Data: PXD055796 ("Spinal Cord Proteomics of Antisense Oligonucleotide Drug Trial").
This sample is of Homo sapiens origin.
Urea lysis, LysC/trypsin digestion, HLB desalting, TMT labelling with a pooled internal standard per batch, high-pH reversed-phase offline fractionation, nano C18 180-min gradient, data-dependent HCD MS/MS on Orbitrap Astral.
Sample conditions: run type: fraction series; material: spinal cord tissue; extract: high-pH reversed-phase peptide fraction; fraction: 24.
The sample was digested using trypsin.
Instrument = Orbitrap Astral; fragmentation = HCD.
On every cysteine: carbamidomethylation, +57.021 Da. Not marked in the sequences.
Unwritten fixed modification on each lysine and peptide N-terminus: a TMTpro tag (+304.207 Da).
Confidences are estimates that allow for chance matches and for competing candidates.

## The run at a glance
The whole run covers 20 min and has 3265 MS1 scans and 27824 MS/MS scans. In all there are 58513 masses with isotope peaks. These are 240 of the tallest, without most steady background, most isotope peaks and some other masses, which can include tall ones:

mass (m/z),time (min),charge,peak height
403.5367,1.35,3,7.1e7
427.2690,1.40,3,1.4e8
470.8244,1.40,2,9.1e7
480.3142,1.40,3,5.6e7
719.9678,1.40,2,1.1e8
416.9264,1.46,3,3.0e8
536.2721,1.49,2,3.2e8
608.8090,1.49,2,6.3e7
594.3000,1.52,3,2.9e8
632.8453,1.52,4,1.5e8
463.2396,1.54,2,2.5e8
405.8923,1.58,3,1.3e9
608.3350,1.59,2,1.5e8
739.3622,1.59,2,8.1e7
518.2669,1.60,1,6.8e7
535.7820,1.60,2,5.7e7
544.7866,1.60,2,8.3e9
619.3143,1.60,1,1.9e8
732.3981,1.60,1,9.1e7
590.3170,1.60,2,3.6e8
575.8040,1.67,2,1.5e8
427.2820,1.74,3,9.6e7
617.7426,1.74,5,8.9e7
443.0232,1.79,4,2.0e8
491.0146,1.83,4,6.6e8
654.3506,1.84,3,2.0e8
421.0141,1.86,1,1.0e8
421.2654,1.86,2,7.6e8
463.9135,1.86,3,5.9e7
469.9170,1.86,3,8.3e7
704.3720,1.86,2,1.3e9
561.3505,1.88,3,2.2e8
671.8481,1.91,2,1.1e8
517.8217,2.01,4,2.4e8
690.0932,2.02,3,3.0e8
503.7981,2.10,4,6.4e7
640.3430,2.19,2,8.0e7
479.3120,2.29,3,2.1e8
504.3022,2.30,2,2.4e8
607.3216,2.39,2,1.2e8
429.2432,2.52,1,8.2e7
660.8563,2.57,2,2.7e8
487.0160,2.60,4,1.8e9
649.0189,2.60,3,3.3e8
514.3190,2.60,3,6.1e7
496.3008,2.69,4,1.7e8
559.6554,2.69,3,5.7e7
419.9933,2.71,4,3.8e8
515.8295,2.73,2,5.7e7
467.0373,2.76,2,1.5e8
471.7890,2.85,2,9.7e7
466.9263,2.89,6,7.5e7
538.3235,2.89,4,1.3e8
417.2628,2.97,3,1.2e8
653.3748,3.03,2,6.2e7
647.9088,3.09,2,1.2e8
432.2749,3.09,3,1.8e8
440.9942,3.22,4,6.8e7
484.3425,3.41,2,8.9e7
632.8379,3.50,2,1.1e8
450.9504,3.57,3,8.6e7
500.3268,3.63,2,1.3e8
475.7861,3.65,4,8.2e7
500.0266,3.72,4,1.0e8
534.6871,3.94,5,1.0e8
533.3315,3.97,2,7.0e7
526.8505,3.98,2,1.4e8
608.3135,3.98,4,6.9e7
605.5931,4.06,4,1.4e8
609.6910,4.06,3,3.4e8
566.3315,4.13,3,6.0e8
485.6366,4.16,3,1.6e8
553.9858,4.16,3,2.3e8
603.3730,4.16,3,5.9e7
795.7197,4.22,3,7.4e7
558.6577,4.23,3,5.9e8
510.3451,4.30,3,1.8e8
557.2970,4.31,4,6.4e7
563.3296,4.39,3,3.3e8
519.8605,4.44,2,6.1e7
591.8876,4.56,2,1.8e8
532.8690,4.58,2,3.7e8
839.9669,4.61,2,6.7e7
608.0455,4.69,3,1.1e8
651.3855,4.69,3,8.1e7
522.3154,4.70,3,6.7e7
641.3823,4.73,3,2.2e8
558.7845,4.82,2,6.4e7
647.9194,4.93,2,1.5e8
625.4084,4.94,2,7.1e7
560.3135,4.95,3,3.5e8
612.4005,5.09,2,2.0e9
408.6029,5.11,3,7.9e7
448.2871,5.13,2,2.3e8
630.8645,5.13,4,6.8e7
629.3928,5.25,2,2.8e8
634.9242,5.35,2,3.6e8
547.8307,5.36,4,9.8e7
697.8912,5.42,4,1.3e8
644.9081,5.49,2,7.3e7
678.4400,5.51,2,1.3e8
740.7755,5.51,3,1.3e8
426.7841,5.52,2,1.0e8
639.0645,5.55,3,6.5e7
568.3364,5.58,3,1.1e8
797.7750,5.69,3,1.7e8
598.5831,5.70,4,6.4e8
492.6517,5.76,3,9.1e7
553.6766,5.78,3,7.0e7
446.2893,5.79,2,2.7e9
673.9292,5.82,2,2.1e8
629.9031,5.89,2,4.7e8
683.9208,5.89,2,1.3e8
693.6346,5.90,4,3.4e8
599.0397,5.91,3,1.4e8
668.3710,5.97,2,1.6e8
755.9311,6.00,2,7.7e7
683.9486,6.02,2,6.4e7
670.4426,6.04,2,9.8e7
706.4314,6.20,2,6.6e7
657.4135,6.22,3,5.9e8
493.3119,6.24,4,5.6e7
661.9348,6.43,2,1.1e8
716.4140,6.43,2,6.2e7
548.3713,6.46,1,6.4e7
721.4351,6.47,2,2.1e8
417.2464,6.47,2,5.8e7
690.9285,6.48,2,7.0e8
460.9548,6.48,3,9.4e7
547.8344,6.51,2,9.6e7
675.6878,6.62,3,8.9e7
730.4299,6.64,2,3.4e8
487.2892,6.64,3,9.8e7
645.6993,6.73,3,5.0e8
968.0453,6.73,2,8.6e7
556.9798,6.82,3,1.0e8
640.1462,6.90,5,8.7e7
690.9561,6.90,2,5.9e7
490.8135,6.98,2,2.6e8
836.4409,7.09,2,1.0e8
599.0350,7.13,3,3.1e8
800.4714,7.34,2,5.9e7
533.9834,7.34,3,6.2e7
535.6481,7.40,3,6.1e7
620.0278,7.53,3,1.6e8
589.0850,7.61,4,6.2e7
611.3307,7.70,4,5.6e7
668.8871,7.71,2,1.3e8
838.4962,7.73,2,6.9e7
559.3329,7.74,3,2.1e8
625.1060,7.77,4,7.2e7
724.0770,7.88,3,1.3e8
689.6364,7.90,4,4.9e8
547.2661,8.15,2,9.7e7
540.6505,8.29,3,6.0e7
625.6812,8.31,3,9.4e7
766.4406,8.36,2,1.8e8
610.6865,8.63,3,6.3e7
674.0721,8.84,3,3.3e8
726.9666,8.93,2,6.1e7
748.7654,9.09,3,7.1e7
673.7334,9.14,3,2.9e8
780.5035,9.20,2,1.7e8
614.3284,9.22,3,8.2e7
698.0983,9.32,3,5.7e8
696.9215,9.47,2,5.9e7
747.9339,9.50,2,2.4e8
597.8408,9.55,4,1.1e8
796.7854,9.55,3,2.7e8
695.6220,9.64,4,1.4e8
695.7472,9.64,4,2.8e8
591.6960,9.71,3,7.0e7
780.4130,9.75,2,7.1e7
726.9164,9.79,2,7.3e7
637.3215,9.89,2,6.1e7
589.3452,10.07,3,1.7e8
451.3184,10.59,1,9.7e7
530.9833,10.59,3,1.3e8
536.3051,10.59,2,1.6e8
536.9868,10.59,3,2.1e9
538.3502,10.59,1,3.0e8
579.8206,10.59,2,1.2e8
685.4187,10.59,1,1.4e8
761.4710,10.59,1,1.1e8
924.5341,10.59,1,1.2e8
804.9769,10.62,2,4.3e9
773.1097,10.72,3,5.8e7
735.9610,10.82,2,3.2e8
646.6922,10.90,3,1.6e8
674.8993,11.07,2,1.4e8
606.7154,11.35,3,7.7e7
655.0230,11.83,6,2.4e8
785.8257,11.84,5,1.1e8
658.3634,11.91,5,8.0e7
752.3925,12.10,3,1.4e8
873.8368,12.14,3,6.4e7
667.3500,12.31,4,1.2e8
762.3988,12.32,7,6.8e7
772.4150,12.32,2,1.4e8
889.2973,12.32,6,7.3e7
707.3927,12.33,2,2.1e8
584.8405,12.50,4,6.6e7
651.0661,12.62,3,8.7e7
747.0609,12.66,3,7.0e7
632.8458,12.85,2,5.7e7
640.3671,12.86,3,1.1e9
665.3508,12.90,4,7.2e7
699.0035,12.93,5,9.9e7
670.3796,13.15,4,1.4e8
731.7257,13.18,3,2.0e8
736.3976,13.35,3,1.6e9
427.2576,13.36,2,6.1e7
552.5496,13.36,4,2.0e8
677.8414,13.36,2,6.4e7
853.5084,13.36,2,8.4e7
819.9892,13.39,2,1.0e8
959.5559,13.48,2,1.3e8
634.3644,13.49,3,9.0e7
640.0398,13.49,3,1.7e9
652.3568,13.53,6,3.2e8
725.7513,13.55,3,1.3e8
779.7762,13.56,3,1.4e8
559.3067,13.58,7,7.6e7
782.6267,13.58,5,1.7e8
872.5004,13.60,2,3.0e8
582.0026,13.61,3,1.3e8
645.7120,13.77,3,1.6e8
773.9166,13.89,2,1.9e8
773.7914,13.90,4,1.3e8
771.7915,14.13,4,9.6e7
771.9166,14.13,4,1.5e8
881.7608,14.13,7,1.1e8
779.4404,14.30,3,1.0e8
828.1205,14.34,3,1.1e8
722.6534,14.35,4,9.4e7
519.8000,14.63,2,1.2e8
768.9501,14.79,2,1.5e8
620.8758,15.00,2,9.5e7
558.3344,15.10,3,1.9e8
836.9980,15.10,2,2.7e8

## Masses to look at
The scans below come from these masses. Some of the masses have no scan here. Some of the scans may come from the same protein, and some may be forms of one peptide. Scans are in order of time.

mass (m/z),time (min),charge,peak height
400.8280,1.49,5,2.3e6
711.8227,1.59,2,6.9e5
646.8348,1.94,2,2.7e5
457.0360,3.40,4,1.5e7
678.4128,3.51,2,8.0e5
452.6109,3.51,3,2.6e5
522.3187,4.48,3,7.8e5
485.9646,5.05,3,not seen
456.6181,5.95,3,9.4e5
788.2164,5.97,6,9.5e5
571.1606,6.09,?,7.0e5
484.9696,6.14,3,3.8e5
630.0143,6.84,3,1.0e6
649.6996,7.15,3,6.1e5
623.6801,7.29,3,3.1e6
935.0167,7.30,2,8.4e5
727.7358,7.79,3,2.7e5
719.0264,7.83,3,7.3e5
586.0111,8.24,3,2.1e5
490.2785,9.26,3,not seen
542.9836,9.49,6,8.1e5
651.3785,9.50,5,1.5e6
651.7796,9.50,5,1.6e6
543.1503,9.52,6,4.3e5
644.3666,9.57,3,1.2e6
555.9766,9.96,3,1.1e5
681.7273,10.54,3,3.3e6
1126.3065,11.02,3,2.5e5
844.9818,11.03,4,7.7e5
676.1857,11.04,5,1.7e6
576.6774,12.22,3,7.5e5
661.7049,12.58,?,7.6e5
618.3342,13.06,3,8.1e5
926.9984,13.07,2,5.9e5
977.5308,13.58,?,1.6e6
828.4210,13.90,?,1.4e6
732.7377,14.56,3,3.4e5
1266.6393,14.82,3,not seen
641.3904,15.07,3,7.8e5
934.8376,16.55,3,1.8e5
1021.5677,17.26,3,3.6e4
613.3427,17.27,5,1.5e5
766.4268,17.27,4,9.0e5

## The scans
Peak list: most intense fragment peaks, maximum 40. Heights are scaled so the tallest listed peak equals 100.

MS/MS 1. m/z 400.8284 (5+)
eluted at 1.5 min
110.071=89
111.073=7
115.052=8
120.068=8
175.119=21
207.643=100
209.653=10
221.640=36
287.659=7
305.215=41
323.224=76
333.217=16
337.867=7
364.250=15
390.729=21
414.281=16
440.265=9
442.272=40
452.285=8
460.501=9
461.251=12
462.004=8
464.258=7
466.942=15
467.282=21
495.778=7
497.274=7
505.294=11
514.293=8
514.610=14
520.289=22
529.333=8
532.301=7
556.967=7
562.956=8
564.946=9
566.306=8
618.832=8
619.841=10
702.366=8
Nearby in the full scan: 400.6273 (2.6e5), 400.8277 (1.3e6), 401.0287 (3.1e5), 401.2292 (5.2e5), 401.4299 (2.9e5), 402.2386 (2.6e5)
Explained peaks: no assignments
Putative peptide: not identified

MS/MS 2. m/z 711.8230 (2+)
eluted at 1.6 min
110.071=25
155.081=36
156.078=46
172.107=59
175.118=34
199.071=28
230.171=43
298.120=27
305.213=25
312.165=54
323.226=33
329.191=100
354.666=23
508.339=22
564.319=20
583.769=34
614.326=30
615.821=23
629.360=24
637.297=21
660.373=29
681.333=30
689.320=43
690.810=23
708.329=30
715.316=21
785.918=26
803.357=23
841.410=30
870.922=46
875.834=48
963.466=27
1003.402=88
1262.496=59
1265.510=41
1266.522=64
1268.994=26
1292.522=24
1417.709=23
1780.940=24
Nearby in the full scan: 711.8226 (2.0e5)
Explained peaks:
- y1 +R, 175.118
- y3 +PG, 329.191
- y6 +PCE, 715.316
- y9 +CGA, 1003.402
- b3 +DCG, 637.297
- b4 +A, 708.329
- y3-NH3, 312.165
- tag ion, 305.213
Putative peptide: DCGAPCEPGR
Confidence: 99%
Competing matches: none

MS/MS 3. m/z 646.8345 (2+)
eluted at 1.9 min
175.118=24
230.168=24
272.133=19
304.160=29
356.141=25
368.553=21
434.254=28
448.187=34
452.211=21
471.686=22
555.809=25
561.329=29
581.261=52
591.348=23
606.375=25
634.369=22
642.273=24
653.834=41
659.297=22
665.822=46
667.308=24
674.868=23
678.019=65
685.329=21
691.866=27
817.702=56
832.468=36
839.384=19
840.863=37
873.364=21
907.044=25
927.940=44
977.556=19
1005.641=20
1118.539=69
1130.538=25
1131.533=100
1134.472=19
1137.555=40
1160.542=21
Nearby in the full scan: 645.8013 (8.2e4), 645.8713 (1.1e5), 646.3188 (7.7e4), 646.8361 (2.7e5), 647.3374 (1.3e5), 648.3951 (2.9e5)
Explained peaks:
- y1 +R, 175.118
- y2 +E, 304.160
- y5 +PEE, 659.297
- b1 +E, 434.254
- b3 +LS, 634.369
- b7, 1118.539
- y5-NH3, 642.273
- a3, 606.375
Putative peptide: ELSPEEER
Confidence: 95%
Competing matches: none

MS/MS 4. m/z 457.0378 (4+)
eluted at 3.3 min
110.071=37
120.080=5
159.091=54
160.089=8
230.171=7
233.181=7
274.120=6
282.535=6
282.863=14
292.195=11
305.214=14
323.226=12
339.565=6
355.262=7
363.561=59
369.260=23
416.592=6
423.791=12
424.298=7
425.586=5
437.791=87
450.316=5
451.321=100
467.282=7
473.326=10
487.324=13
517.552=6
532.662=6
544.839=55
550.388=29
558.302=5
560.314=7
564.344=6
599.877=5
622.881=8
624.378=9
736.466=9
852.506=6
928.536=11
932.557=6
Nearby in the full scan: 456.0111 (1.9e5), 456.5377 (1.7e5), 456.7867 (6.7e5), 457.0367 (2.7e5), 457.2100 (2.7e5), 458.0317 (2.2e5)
Explained peaks:
- y1 +K, 451.321
- y2 +V, 550.388
- y3 +W, 736.466
- b1^2 +K, 369.260
- b2^2 +H, 437.791
- b2^3, 292.195
- b3^2 +V, 487.324
- b4^2 +D, 544.839
- b4^3, 363.561
- b5^3 +W, 425.586
- y5-H2O, 932.557
- imm H, 110.071
- imm W, 159.091
- tag ion, 305.214
Putative peptide: KHVDWVK selected as M+1
Confidence: 99%
Competing matches: none

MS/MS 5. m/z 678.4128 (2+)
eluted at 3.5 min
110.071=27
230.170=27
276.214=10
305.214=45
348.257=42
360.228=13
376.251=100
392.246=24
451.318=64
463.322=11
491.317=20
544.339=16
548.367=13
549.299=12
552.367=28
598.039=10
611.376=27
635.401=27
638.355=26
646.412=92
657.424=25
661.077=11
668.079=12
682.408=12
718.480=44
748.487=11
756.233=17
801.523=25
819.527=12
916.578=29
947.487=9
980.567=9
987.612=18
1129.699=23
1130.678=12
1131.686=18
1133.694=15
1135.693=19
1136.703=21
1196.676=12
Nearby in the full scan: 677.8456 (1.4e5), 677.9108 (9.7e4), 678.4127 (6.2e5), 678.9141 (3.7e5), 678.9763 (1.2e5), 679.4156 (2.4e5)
Explained peaks:
- y1 +K, 451.318
- y2 +T, 552.367
- y6, 980.567
- b1 +A, 376.251
- b3 +PA, 544.339
- b4 +L, 657.424
- y3-CH4SO, 635.401
- y4-CH4SO, 748.487
- y5-CH4SO, 819.527
- y6-CH4SO, 916.578
- a1, 348.257
- prec-CH4SO^2, 646.412
- tag ion, 305.214
Putative peptide: APALM[+15.9949]TK
Confidence: 99%
Competing matches: none

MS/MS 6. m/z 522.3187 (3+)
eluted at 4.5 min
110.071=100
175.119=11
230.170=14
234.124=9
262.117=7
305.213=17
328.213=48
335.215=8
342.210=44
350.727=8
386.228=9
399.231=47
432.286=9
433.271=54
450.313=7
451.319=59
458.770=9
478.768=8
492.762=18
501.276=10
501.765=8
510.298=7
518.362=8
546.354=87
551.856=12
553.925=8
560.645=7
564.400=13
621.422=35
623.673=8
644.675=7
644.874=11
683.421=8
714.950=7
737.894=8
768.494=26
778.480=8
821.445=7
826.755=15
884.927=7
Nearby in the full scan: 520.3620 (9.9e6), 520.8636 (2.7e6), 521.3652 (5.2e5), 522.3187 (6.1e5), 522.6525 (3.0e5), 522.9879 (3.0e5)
Explained peaks:
- y1 +K, 451.319
- y2 +I, 564.400
- y3 +G, 621.422
- y4 +F, 768.494
- y6^2 +HN, 510.298
- b1 +Q, 433.271
- b2 +L, 546.354
- b3^2 +H, 342.210
- b4^2 +N, 399.231
- b6^2 +FG, 501.276
- b6-NH3^2, 492.762
- a2, 518.362
- int(NF-CO), 234.124
- int(NF), 262.117
- imm H, 110.071
- tag ion, 305.213
Putative peptide: QLHNFGIK
Confidence: 99%
Competing matches: none

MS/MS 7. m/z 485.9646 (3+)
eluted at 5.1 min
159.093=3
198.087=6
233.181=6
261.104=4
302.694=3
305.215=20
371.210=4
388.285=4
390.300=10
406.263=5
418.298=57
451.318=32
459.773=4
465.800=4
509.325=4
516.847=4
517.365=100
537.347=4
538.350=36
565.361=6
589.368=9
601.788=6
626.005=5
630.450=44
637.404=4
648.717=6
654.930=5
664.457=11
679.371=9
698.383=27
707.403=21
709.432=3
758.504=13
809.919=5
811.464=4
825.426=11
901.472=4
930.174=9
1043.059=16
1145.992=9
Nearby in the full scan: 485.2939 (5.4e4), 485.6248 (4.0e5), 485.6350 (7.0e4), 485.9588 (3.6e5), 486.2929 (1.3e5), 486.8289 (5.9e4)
Explained peaks:
- y1 +K, 451.318
- y2 +S, 538.350
- y3 +C, 698.383
- b1 +I, 418.298
- b2 +V, 517.365
- b3 +I, 630.450
- b4 +Q, 758.504
- a1, 390.300
- tag ion, 305.215
Putative peptide: IVIQCSK
Confidence: 99%
Competing matches: none

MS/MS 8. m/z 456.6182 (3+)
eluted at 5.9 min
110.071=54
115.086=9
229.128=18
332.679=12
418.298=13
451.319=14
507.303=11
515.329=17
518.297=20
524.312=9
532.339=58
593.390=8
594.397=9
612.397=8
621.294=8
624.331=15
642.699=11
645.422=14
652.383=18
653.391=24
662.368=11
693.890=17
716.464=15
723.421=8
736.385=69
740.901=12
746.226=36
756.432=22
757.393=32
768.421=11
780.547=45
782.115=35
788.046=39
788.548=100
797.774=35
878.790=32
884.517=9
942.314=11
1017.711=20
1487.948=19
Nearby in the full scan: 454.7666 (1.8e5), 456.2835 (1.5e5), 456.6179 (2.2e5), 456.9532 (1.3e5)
Explained peaks:
- y4, 515.329
- y5 +H, 652.383
- y6 +A, 723.421
- b1 +L, 418.298
- b2 +N, 532.339
- b3 +L, 645.422
- b4 +A, 716.464
- imm H, 110.071
Putative peptide: LNLAHNILR
Confidence: 99%
Competing matches: none

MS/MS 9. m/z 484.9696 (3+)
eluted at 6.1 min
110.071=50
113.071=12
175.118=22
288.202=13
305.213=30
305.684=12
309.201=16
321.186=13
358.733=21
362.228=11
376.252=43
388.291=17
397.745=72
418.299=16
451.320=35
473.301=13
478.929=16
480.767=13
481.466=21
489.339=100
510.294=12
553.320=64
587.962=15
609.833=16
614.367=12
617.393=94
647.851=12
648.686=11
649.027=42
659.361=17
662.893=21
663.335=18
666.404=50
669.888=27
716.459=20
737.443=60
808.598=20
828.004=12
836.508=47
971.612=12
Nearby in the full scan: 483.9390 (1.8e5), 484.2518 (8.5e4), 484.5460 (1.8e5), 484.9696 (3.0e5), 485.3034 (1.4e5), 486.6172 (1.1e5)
Explained peaks:
- y1 +R, 175.118
- y2 +L, 288.202
- y5 +GAH, 553.320
- y6 +L, 666.404
- y7 +A, 737.443
- y8 +V, 836.508
- b1 +A, 376.252
- b2 +L, 489.339
- b3 +Q, 617.393
- b4 +V, 716.459
- imm H, 110.071
- tag ion, 305.213
Putative peptide: ALQVALGAHLR
Confidence: 99%
Competing matches: none

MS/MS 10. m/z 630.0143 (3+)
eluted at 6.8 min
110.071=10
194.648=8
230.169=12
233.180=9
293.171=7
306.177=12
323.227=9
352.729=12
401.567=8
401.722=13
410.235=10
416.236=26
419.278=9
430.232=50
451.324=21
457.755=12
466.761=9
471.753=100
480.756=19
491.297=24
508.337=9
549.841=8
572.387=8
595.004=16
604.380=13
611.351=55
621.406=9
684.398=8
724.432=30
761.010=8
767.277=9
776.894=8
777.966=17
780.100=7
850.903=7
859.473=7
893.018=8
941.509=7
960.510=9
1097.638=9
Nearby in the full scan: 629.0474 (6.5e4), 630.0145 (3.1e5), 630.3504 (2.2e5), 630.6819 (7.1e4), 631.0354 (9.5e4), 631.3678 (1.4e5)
Explained peaks:
- y1 +K, 451.324
- y2 +C, 611.351
- y2^2, 306.177
- y3 +I, 724.432
- b3^2 +SRR, 352.729
- b5-H2O, 960.510
- b5-H2O^2, 480.756
Putative peptide: SRRNCWICK
Confidence: 40%
Competing matches: something else (prob. 60%)

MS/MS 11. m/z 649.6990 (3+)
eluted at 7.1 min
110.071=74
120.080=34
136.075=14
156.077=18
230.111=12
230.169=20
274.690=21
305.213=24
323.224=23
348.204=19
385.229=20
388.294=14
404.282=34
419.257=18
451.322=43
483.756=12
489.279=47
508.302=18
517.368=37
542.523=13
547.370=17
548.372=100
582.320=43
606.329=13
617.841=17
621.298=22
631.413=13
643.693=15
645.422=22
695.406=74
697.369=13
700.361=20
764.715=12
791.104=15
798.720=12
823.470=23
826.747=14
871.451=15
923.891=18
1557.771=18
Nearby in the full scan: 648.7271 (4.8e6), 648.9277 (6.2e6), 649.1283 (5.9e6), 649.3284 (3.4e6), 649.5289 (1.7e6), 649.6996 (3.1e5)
Explained peaks:
- y1 +K, 451.322
- y2 +P, 548.372
- y2^2, 274.690
- y3^2 +M[+15.9949], 348.204
- b1 +N, 419.257
- b2 +Y, 582.320
- b3 +I, 695.406
- b4 +Q, 823.470
- y3-CH4SO, 631.413
- y8-H2O^2, 617.841
- prec-H2O^3, 643.693
- imm Y, 136.075
- tag ion, 305.213
Putative peptide: NYIQSLTQM[+15.9949]PK
Confidence: 99%
Competing matches: none

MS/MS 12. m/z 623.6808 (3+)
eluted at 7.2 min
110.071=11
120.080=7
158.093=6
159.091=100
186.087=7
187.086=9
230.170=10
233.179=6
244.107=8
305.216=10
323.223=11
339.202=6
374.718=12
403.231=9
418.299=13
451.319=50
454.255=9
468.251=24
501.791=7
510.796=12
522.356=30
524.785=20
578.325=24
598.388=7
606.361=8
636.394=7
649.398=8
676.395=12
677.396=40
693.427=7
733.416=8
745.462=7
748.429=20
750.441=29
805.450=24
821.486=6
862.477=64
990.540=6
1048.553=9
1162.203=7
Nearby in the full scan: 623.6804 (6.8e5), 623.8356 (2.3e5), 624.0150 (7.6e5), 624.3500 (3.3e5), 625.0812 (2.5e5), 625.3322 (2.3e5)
Explained peaks:
- y1 +K, 451.319
- y2 +A, 522.356
- y3 +N, 636.394
- y4 +G, 693.427
- y5 +G, 750.441
- y6 +A, 821.486
- b1 +L, 418.299
- b2 +C, 578.325
- b3 +V, 677.396
- b4 +A, 748.429
- b5 +G, 805.450
- b6 +G, 862.477
- b7 +W, 1048.553
- y4-NH3, 676.395
- y5-NH3, 733.416
- y7-NH3, 990.540
- a3, 649.398
- int(NA-CO), 158.093
- int(NA), 186.087
- int(GW), 244.107
- imm W, 159.091
- tag ion, 305.216
Putative peptide: LCVAGGWAGGNAK
Confidence: 99%
Competing matches: none

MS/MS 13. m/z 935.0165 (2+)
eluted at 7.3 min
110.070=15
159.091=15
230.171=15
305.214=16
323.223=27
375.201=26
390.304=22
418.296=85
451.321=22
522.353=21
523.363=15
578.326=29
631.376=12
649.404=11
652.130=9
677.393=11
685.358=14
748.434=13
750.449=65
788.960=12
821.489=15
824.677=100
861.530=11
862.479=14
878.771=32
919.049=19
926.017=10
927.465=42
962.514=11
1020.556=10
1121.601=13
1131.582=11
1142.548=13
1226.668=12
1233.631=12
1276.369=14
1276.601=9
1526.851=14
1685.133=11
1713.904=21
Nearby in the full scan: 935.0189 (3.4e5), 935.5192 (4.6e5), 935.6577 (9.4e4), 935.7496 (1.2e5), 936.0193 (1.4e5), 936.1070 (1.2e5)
Same neutral mass as scan 12, in a different charge state and at about the same time. Recurring here: that scan's b2, b3, b4, b6, y1, y2, y5 and y6.
Explained peaks:
- y1 +K, 451.321
- y2 +A, 522.353
- y5 +GGN, 750.449
- y6 +A, 821.489
- y9 +GGW, 1121.601
- b1 +L, 418.296
- b2 +C, 578.326
- b3 +V, 677.393
- b4 +A, 748.434
- b6 +GG, 862.479
- b10, 1233.631
- a1, 390.304
- a3, 649.404
- prec-H2O^2, 926.017
- imm W, 159.091
- tag ion, 305.214
Putative peptide: LCVAGGWAGGNAK
Confidence: 99%
Competing matches: none

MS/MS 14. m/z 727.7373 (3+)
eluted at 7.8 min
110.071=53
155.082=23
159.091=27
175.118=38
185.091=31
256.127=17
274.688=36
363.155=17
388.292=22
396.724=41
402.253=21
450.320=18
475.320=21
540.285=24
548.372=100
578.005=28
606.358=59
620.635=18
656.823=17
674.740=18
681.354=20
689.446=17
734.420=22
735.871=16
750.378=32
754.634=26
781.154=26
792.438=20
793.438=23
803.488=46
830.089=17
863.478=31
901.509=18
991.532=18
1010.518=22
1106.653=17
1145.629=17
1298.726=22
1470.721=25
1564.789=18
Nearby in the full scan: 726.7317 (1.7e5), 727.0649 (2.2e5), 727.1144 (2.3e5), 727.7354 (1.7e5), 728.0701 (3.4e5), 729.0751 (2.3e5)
Explained peaks:
- y2 +PK, 548.372
- y2^2, 274.688
- y5 +PGT, 803.488
- y5^2, 402.253
- b2 +GL, 475.320
- b3 +M, 606.358
- b4 +W, 792.438
- b5 +A, 863.478
- b6 +Q, 991.532
- int(TPG), 256.127
- imm W, 159.091
Putative peptide: GLMWAQQGTTPGTPK
Confidence: 99%
Competing matches: none

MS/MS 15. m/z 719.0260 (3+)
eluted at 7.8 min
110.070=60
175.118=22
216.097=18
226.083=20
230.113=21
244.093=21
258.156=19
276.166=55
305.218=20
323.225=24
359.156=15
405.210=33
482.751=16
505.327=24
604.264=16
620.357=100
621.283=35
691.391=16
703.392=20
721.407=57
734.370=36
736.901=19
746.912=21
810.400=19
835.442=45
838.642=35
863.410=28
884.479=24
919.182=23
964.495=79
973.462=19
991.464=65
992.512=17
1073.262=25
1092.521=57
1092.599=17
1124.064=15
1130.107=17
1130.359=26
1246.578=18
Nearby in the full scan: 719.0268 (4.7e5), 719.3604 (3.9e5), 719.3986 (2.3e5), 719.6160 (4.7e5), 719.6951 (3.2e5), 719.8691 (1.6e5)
Explained peaks:
- y1 +R, 175.118
- y2 +T, 276.166
- y3 +E, 405.210
- y5 +TD, 621.283
- y6 +I, 734.370
- y7 +E, 863.410
- y8 +Q, 991.464
- y9 +T, 1092.521
- b2 +SL, 505.327
- b3 +D, 620.357
- b4 +T, 721.407
- b5 +N, 835.442
- b6 +E, 964.495
- y2-H2O, 258.156
- y5-NH3, 604.264
- y8-H2O, 973.462
- b4-H2O, 703.392
- int(TN), 216.097
- int(NE-H2O), 226.083
- int(TQ), 230.113
- int(NE), 244.093
- int(TQE), 359.156
Putative peptide: SLDTNEVTQEITDETR
Confidence: 99%
Competing matches: none

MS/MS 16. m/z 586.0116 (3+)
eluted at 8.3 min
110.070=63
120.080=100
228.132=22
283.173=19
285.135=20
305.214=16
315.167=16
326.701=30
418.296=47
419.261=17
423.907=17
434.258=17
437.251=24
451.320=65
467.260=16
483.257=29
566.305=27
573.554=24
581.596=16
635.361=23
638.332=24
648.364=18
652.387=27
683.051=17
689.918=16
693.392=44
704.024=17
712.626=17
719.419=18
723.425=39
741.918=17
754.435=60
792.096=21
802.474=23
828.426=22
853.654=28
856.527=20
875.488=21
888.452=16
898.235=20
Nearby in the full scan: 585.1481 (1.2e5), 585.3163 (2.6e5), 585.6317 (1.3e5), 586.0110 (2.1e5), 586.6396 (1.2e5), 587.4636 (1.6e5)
Explained peaks:
- y5, 652.387
- y5^2, 326.701
- y6 +A, 723.425
- b1 +L, 418.296
- b3 +M[+15.9949]Q, 693.392
- y5-NH3, 635.361
- y8-NH3^2, 467.260
- imm H, 110.070
- tag ion, 305.214
Putative peptide: LM[+15.9949]QLNLAHNILR
Confidence: 45%
Competing matches: something else (prob. 55%)

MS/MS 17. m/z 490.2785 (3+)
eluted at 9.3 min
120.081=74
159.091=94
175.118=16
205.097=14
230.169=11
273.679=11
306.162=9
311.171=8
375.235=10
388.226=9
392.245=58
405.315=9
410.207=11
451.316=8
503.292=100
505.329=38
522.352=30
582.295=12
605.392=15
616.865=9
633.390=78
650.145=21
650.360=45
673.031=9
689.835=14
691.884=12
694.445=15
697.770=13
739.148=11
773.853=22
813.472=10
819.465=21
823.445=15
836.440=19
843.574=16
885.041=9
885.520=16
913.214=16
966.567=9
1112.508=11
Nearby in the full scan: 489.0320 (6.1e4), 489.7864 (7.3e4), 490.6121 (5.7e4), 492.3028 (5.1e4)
Explained peaks:
- y1 +R, 175.118
- y3 +TV, 375.235
- y5 +GA, 503.292
- y6 +F, 650.360
- y7 +W, 836.440
- b1 +S, 392.245
- b2 +L, 505.329
- b3 +Q, 633.390
- b4 +W, 819.465
- y7-NH3^2, 410.207
- a3, 605.392
- int(FG), 205.097
- imm F, 120.081
- imm W, 159.091
Putative peptide: SLQWFGATVR
Confidence: 99%
Competing matches: none

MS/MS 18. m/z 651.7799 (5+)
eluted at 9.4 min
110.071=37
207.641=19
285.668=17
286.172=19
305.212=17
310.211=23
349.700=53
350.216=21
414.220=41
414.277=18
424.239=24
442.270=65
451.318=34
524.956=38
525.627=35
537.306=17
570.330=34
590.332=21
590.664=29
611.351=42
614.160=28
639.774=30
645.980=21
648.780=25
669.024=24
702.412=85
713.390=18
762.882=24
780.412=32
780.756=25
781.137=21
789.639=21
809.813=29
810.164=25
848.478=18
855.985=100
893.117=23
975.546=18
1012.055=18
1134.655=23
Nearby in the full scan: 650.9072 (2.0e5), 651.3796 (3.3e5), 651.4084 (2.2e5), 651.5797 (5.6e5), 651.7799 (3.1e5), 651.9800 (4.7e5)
Explained peaks:
- y1 +K, 451.318
- y2 +C, 611.351
- y4^2 +HV, 424.239
- b1 +H, 442.270
- b2 +Q, 570.330
- b2^2, 285.668
- b3^2 +Q, 349.700
- b4^2 +E, 414.220
- b8^3, 524.956
- b10^3 +PV, 590.332
- b17^3, 848.478
- a1, 414.277
- int(PVI), 310.211
- int(LHV), 350.216
- imm H, 110.071
- tag ion, 305.212
- b2^2 13C, 286.172
- b10^3 13C, 590.664
Putative peptide: HQQEPTKDPVILNALLHVCK selected as M+2
Confidence: 99%
Competing matches: none

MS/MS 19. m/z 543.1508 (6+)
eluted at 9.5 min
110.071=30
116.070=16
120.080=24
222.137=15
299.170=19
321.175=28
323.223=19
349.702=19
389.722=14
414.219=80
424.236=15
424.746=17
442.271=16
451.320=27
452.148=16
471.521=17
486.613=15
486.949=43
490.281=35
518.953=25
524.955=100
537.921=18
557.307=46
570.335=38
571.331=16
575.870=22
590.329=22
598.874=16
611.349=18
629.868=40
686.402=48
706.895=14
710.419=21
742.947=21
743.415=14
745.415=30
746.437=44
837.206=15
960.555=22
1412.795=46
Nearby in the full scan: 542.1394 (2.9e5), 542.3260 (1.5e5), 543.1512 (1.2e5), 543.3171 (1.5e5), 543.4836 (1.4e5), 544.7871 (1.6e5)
Explained peaks:
- y1 +K, 451.320
- y2 +C, 611.349
- y3 +V, 710.419
- y4^2 +H, 424.236
- y5 +L, 960.555
- y8^2 +NAL, 629.868
- y9^2 +L, 686.402
- y10^2 +I, 742.947
- b1 +H, 442.271
- b2 +Q, 570.335
- b3^2 +Q, 349.702
- b4^2 +E, 414.219
- b7^3 +PTK, 486.613
- b8^3 +D, 524.955
- b9^3 +P, 557.307
- b10^3 +V, 590.329
- int(LNA), 299.170
- int(PTKD), 746.437
- imm H, 110.071
- b7^3 13C, 486.949
Putative peptide: HQQEPTKDPVILNALLHVCK selected as M+1
Confidence: 99%
Competing matches: none

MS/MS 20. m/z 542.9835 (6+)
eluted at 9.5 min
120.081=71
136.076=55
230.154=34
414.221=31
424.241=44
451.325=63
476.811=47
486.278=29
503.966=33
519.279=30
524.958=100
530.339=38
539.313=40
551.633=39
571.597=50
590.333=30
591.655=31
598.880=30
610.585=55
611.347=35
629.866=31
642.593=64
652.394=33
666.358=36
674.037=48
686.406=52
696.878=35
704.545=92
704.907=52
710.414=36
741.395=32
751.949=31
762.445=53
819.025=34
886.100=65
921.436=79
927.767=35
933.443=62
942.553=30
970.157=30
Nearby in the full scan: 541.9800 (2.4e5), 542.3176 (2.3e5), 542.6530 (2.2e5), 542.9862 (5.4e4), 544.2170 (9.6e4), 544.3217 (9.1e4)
Explained peaks:
- y1 +K, 451.325
- y2 +C, 611.347
- y3 +V, 710.414
- y4^2 +H, 424.241
- y8^2, 629.866
- y9^2 +L, 686.406
- b4^2, 414.221
- b8^3, 524.958
- b10^3 +PV, 590.333
- int(PTKDPV), 942.553
Putative peptide: HQQEPTKDPVILNALLHVCK
Confidence: 90%
Competing matches: none

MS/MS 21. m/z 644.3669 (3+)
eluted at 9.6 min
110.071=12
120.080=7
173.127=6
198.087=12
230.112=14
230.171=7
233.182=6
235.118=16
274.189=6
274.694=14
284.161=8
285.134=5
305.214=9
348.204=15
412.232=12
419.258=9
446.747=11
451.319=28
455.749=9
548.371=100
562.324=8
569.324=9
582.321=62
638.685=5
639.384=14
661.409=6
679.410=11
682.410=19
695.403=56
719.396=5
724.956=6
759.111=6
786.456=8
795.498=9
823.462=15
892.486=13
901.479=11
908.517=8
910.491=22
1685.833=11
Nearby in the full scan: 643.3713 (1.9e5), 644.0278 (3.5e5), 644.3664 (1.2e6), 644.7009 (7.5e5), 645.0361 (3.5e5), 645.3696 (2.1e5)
Relative to scan 11, the neutral mass is about 16.00 Da lighter. Recurring here: scan 11's b1, b2, b3, b4, y1, y2 and y2^2.
Explained peaks:
- y1 +K, 451.319
- y2 +P, 548.371
- y2^2, 274.694
- y3 +M, 679.410
- y5 +TQ, 908.517
- b1 +N, 419.258
- b2 +Y, 582.321
- b3 +I, 695.403
- b4 +Q, 823.462
- b5 +S, 910.491
- b5-H2O, 892.486
- prec-NH3^3, 638.685
- int(TQ), 230.112
- tag ion, 305.214
Putative peptide: NYIQSLTQMPK
Confidence: 99%
Competing matches: none

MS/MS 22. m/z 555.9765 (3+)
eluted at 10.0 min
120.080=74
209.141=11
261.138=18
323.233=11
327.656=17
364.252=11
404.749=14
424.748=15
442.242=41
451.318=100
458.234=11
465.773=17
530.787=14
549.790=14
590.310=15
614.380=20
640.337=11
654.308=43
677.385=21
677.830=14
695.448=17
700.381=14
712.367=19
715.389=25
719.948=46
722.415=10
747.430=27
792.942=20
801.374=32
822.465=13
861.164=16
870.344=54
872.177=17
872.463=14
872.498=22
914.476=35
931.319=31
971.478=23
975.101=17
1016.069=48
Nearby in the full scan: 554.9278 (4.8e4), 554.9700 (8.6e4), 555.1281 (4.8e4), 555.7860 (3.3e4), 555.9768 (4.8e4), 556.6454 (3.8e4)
Explained peaks:
- y1 +K, 451.318
- y3 +MI, 695.448
- b3 +SM[+15.9949]D, 654.308
- b4 +F, 801.374
- b6 +IG, 971.478
- b3-CH4SO, 590.310
- a1, 364.252
- imm F, 120.080
Putative peptide: SM[+15.9949]DFIGMIK
Confidence: 95%
Competing matches: none

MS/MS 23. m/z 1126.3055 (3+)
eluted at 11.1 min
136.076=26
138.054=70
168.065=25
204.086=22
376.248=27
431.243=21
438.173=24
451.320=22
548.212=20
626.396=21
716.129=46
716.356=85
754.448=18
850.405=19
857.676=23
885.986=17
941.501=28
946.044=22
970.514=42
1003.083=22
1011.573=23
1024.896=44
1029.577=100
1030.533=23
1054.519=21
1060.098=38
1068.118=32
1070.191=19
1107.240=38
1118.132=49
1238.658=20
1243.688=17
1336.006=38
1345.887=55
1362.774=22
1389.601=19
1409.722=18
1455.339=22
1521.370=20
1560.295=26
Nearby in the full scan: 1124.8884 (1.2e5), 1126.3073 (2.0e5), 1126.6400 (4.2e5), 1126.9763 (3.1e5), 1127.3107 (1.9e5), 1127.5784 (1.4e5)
Explained peaks:
- y1 +K, 451.320
- y6, 1029.577
- y8 +TI, 1243.688
- y13^2, 1060.098
- b1 +A, 376.248
- b3 +IH, 626.396
- b4 +Q, 754.448
- b12^2, 1003.083
- b14^2 +ET, 1118.132
- imm Y, 136.076
Putative peptide: AIHQLYLDSNKIETIPNGYFK
Confidence: 90%
Competing matches: none

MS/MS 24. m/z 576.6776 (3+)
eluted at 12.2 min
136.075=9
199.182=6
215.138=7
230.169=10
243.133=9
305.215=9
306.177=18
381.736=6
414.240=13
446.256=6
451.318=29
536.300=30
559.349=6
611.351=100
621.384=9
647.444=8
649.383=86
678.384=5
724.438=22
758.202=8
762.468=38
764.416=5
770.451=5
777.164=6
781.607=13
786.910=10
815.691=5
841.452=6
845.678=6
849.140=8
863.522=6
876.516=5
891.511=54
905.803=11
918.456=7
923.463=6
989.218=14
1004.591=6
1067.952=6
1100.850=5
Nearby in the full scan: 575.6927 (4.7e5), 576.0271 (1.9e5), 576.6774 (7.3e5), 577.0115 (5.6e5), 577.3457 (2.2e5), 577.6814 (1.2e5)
Explained peaks:
- y1 +K, 451.318
- y2 +C, 611.351
- y2^2, 306.177
- y3 +I, 724.438
- b3 +SSG, 536.300
- b4 +L, 649.383
- b5 +L, 762.468
- b6 +E, 891.511
- b7 +L, 1004.591
- a4, 621.384
- int(LE-CO), 215.138
- int(LE), 243.133
- tag ion, 305.215
Putative peptide: SSGLLELICK
Confidence: 99%
Competing matches: none

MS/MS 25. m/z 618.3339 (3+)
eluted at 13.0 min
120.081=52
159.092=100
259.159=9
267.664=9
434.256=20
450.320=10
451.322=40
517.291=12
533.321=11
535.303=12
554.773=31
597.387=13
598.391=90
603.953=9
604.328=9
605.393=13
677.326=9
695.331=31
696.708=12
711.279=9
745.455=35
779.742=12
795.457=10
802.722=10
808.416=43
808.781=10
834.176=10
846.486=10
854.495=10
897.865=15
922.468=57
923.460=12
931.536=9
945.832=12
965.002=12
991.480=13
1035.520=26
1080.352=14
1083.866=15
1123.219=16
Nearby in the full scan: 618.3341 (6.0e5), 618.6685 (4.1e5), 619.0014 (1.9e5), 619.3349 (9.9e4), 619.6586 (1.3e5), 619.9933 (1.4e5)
Explained peaks:
- y1 +K, 451.322
- y2 +F, 598.391
- y3 +F, 745.455
- y4 +W, 931.536
- b1 +E, 434.256
- b2 +T, 535.303
- b3 +C, 695.331
- b4 +L, 808.416
- b5 +N, 922.468
- b2-H2O, 517.291
- b3-H2O, 677.326
- imm F, 120.081
- imm W, 159.092
Putative peptide: ETCLNWFFK
Confidence: 99%
Competing matches: none

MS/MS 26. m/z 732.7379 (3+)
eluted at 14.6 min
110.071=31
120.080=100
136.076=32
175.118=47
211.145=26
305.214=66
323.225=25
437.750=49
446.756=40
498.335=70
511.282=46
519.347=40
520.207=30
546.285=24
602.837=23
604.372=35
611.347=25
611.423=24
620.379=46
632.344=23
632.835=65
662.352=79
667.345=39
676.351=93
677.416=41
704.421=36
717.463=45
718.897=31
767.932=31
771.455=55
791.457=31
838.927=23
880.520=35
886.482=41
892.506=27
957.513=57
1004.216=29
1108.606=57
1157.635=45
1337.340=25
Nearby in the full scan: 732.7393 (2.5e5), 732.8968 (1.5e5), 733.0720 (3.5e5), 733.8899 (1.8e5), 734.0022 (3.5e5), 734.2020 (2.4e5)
Explained peaks:
- y1 +R, 175.118
- y4 +PLL, 498.335
- y5 +I, 611.423
- y6 +C, 771.455
- y7 +D, 886.482
- y8 +A, 957.513
- y10 +SL, 1157.635
- b2 +TL, 519.347
- b4 +TG, 677.416
- b5 +N, 791.457
- b6 +T, 892.506
- b8-H2O, 1108.606
- imm F, 120.080
- tag ion, 305.214
Putative peptide: TLTGNTFSLADCIPLLR
Confidence: 99%
Competing matches: none

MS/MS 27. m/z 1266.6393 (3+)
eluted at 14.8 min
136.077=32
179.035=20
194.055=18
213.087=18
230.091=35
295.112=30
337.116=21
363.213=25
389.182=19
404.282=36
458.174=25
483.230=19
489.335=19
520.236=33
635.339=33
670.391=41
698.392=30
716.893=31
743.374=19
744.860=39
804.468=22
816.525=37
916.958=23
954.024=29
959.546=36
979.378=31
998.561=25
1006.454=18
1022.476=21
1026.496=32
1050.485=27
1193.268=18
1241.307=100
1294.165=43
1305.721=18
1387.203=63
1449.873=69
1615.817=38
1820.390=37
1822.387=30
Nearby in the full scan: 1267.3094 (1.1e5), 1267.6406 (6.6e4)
Explained peaks:
- y19^2, 1294.165
- y20^2 +W, 1387.203
- b1 +V, 404.282
- b3 +YM, 698.392
- y3-H2O^2, 363.213
- a3, 670.391
- int(YMY), 458.174
- imm Y, 136.077
Putative peptide: VYMYYWPGCEVEILGVRPTYCLEYK selected as M+1
Confidence: 60%
Competing matches: something else (prob. 40%)

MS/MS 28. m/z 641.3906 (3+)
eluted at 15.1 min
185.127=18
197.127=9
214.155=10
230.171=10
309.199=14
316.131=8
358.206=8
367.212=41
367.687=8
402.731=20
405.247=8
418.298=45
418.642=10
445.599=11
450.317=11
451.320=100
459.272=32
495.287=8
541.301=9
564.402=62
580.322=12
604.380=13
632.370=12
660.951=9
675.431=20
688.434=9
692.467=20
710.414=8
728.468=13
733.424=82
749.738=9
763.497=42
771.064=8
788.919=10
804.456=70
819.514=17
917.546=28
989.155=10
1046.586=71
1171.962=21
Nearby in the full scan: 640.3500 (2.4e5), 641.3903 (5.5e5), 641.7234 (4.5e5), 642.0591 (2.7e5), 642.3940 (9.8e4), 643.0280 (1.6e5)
Explained peaks:
- y1 +K, 451.320
- y2 +L, 564.402
- y3 +Q, 692.467
- y4 +A, 763.497
- b1 +L, 418.298
- b2 +W, 604.380
- b3 +E, 733.424
- b4 +A, 804.456
- b5 +L, 917.546
- b6 +E, 1046.586
- y3-NH3, 675.431
- int(AL), 185.127
- int(WE), 316.131
Putative peptide: LWEALEIAQLK
Confidence: 99%
Competing matches: none

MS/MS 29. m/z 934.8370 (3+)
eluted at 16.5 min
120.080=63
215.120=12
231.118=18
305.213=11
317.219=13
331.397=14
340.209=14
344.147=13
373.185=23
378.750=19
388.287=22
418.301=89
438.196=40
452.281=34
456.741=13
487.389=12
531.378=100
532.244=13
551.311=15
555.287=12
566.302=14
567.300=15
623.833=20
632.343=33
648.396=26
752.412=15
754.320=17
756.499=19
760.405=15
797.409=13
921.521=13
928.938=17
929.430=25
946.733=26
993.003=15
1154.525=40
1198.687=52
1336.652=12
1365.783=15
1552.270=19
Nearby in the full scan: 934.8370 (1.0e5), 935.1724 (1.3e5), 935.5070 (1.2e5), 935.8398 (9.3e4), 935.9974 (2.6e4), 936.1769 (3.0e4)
Explained peaks:
- b1 +I, 418.301
- b2 +L, 531.378
- b4 +PQ, 756.499
- y3-CH4SO, 648.396
- int(LDD), 344.147
- int(PQF), 373.185
- int(PPQD), 438.196
- imm F, 120.080
- tag ion, 305.213
Putative peptide: ILPQFLDDFFPPQDIM[+15.9949]NK
Confidence: 60%
Competing matches: something else (prob. 40%)

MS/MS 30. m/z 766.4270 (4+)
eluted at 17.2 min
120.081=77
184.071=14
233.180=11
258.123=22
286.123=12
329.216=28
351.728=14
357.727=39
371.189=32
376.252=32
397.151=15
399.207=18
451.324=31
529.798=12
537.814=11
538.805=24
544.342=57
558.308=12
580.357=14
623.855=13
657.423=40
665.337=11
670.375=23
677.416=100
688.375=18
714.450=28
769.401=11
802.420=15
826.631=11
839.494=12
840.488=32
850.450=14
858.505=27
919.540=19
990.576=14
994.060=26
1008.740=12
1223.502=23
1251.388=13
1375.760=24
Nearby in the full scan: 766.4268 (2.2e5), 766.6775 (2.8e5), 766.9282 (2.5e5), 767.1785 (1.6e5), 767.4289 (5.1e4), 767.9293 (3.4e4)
Explained peaks:
- y1 +K, 451.324
- y2 +E, 580.357
- y3 +P, 677.416
- y5 +LE, 919.540
- y6 +A, 990.576
- y15^2, 994.060
- b1 +A, 376.252
- b3 +PA, 544.342
- b4 +L, 657.423
- b5 +G, 714.450
- b7 +GS, 858.505
- b12, 1375.760
- b7-H2O, 840.488
- int(WA), 258.123
- int(PMG), 286.123
- int(PMGL), 399.207
- imm F, 120.081
Putative peptide: APALGGSFAGLEPMGLLWALEPEK
Confidence: 99%
Competing matches: none

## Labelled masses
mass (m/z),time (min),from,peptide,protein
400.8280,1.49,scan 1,unlabelled,-
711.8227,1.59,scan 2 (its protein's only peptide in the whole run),DCGAPCEPGR,FZD7 (rests on one peptide)
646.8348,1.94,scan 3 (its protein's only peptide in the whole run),ELSPEEER,GYG2 (rests on one peptide)
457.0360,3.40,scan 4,KHVDWVK selected as M+1,CAP1
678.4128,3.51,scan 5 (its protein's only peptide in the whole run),APALM[+15.9949]TK,DHRS4L2 (or a close relative) (rests on one peptide)
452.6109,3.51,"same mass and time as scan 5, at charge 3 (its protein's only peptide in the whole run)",APALM[+15.9949]TK,DHRS4L2 (or a close relative) (rests on one peptide)
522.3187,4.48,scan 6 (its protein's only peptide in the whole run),QLHNFGIK,KDM1B (rests on one peptide)
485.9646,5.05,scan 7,IVIQCSK,VPS35L
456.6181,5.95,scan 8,LNLAHNILR,PRELP
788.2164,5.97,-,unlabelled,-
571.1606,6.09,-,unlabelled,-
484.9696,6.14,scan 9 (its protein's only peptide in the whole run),ALQVALGAHLR,GTPBP3 (rests on one peptide)
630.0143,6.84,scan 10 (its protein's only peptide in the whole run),SRRNCWICK (only a guess),"RGS13, if the peptide is right (rests on one peptide)"
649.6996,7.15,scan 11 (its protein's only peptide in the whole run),NYIQSLTQM[+15.9949]PK,MAPK14 (rests on one peptide)
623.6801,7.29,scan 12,LCVAGGWAGGNAK,QDPR
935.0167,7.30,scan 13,LCVAGGWAGGNAK,QDPR
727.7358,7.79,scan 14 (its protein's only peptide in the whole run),GLMWAQQGTTPGTPK,MOGS (rests on one peptide)
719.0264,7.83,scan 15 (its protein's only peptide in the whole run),SLDTNEVTQEITDETR,MAP4K2 (rests on one peptide)
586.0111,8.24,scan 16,LM[+15.9949]QLNLAHNILR (only a guess),"PRELP, if the peptide is right"
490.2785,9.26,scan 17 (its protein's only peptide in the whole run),SLQWFGATVR,ITGA5 (rests on one peptide)
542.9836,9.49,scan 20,HQQEPTKDPVILNALLHVCK,VPS35L
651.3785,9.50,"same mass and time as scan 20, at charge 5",HQQEPTKDPVILNALLHVCK,VPS35L
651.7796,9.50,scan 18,HQQEPTKDPVILNALLHVCK selected as M+2,VPS35L
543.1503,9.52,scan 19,HQQEPTKDPVILNALLHVCK selected as M+1,VPS35L
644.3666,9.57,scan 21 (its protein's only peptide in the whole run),NYIQSLTQMPK,MAPK14 (rests on one peptide)
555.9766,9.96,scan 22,SM[+15.9949]DFIGMIK,VPS35L
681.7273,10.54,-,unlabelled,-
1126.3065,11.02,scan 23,AIHQLYLDSNKIETIPNGYFK,PRELP
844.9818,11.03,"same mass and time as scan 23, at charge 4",AIHQLYLDSNKIETIPNGYFK,PRELP
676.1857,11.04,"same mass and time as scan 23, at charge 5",AIHQLYLDSNKIETIPNGYFK,PRELP
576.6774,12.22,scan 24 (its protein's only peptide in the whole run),SSGLLELICK,CALHM5 (rests on one peptide)
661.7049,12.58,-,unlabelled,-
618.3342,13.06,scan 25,ETCLNWFFK,VPS35L
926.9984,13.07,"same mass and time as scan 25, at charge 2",ETCLNWFFK,VPS35L
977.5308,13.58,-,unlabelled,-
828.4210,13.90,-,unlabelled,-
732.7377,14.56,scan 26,TLTGNTFSLADCIPLLR,HTT
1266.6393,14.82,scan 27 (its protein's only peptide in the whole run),VYMYYWPGCEVEILGVRPTYCLEYK selected as M+1 (uncertain),"ENPP6, if the peptide is right (rests on one peptide)"
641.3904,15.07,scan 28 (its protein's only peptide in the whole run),LWEALEIAQLK,ABCC8 (or a close relative) (rests on one peptide)
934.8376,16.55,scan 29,ILPQFLDDFFPPQDIM[+15.9949]NK (uncertain),"HTT, if the peptide is right"
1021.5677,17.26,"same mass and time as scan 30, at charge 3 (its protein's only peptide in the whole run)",APALGGSFAGLEPMGLLWALEPEK,ACOT1 (or a close relative) (rests on one peptide)
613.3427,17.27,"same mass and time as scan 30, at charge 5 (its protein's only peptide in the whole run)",APALGGSFAGLEPMGLLWALEPEK,ACOT1 (or a close relative) (rests on one peptide)
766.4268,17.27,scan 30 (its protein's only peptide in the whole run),APALGGSFAGLEPMGLLWALEPEK,ACOT1 (or a close relative) (rests on one peptide)

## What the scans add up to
- Scans 7, 18, 19, 20, 22 and 25: 4 peptides of VPS35 endosomal protein-sorting factor-like (VPS35L, Q7Z3J2). These scans cover residues 210-216, 275-283, 444-452 and 596-615 of its 963 residues.
- Scans 8 and 23: 2 peptides of Prolargin (PRELP, P51888). These scans cover residues 226-234 and 243-263 of its 382 residues. Scan 16 may belong here too.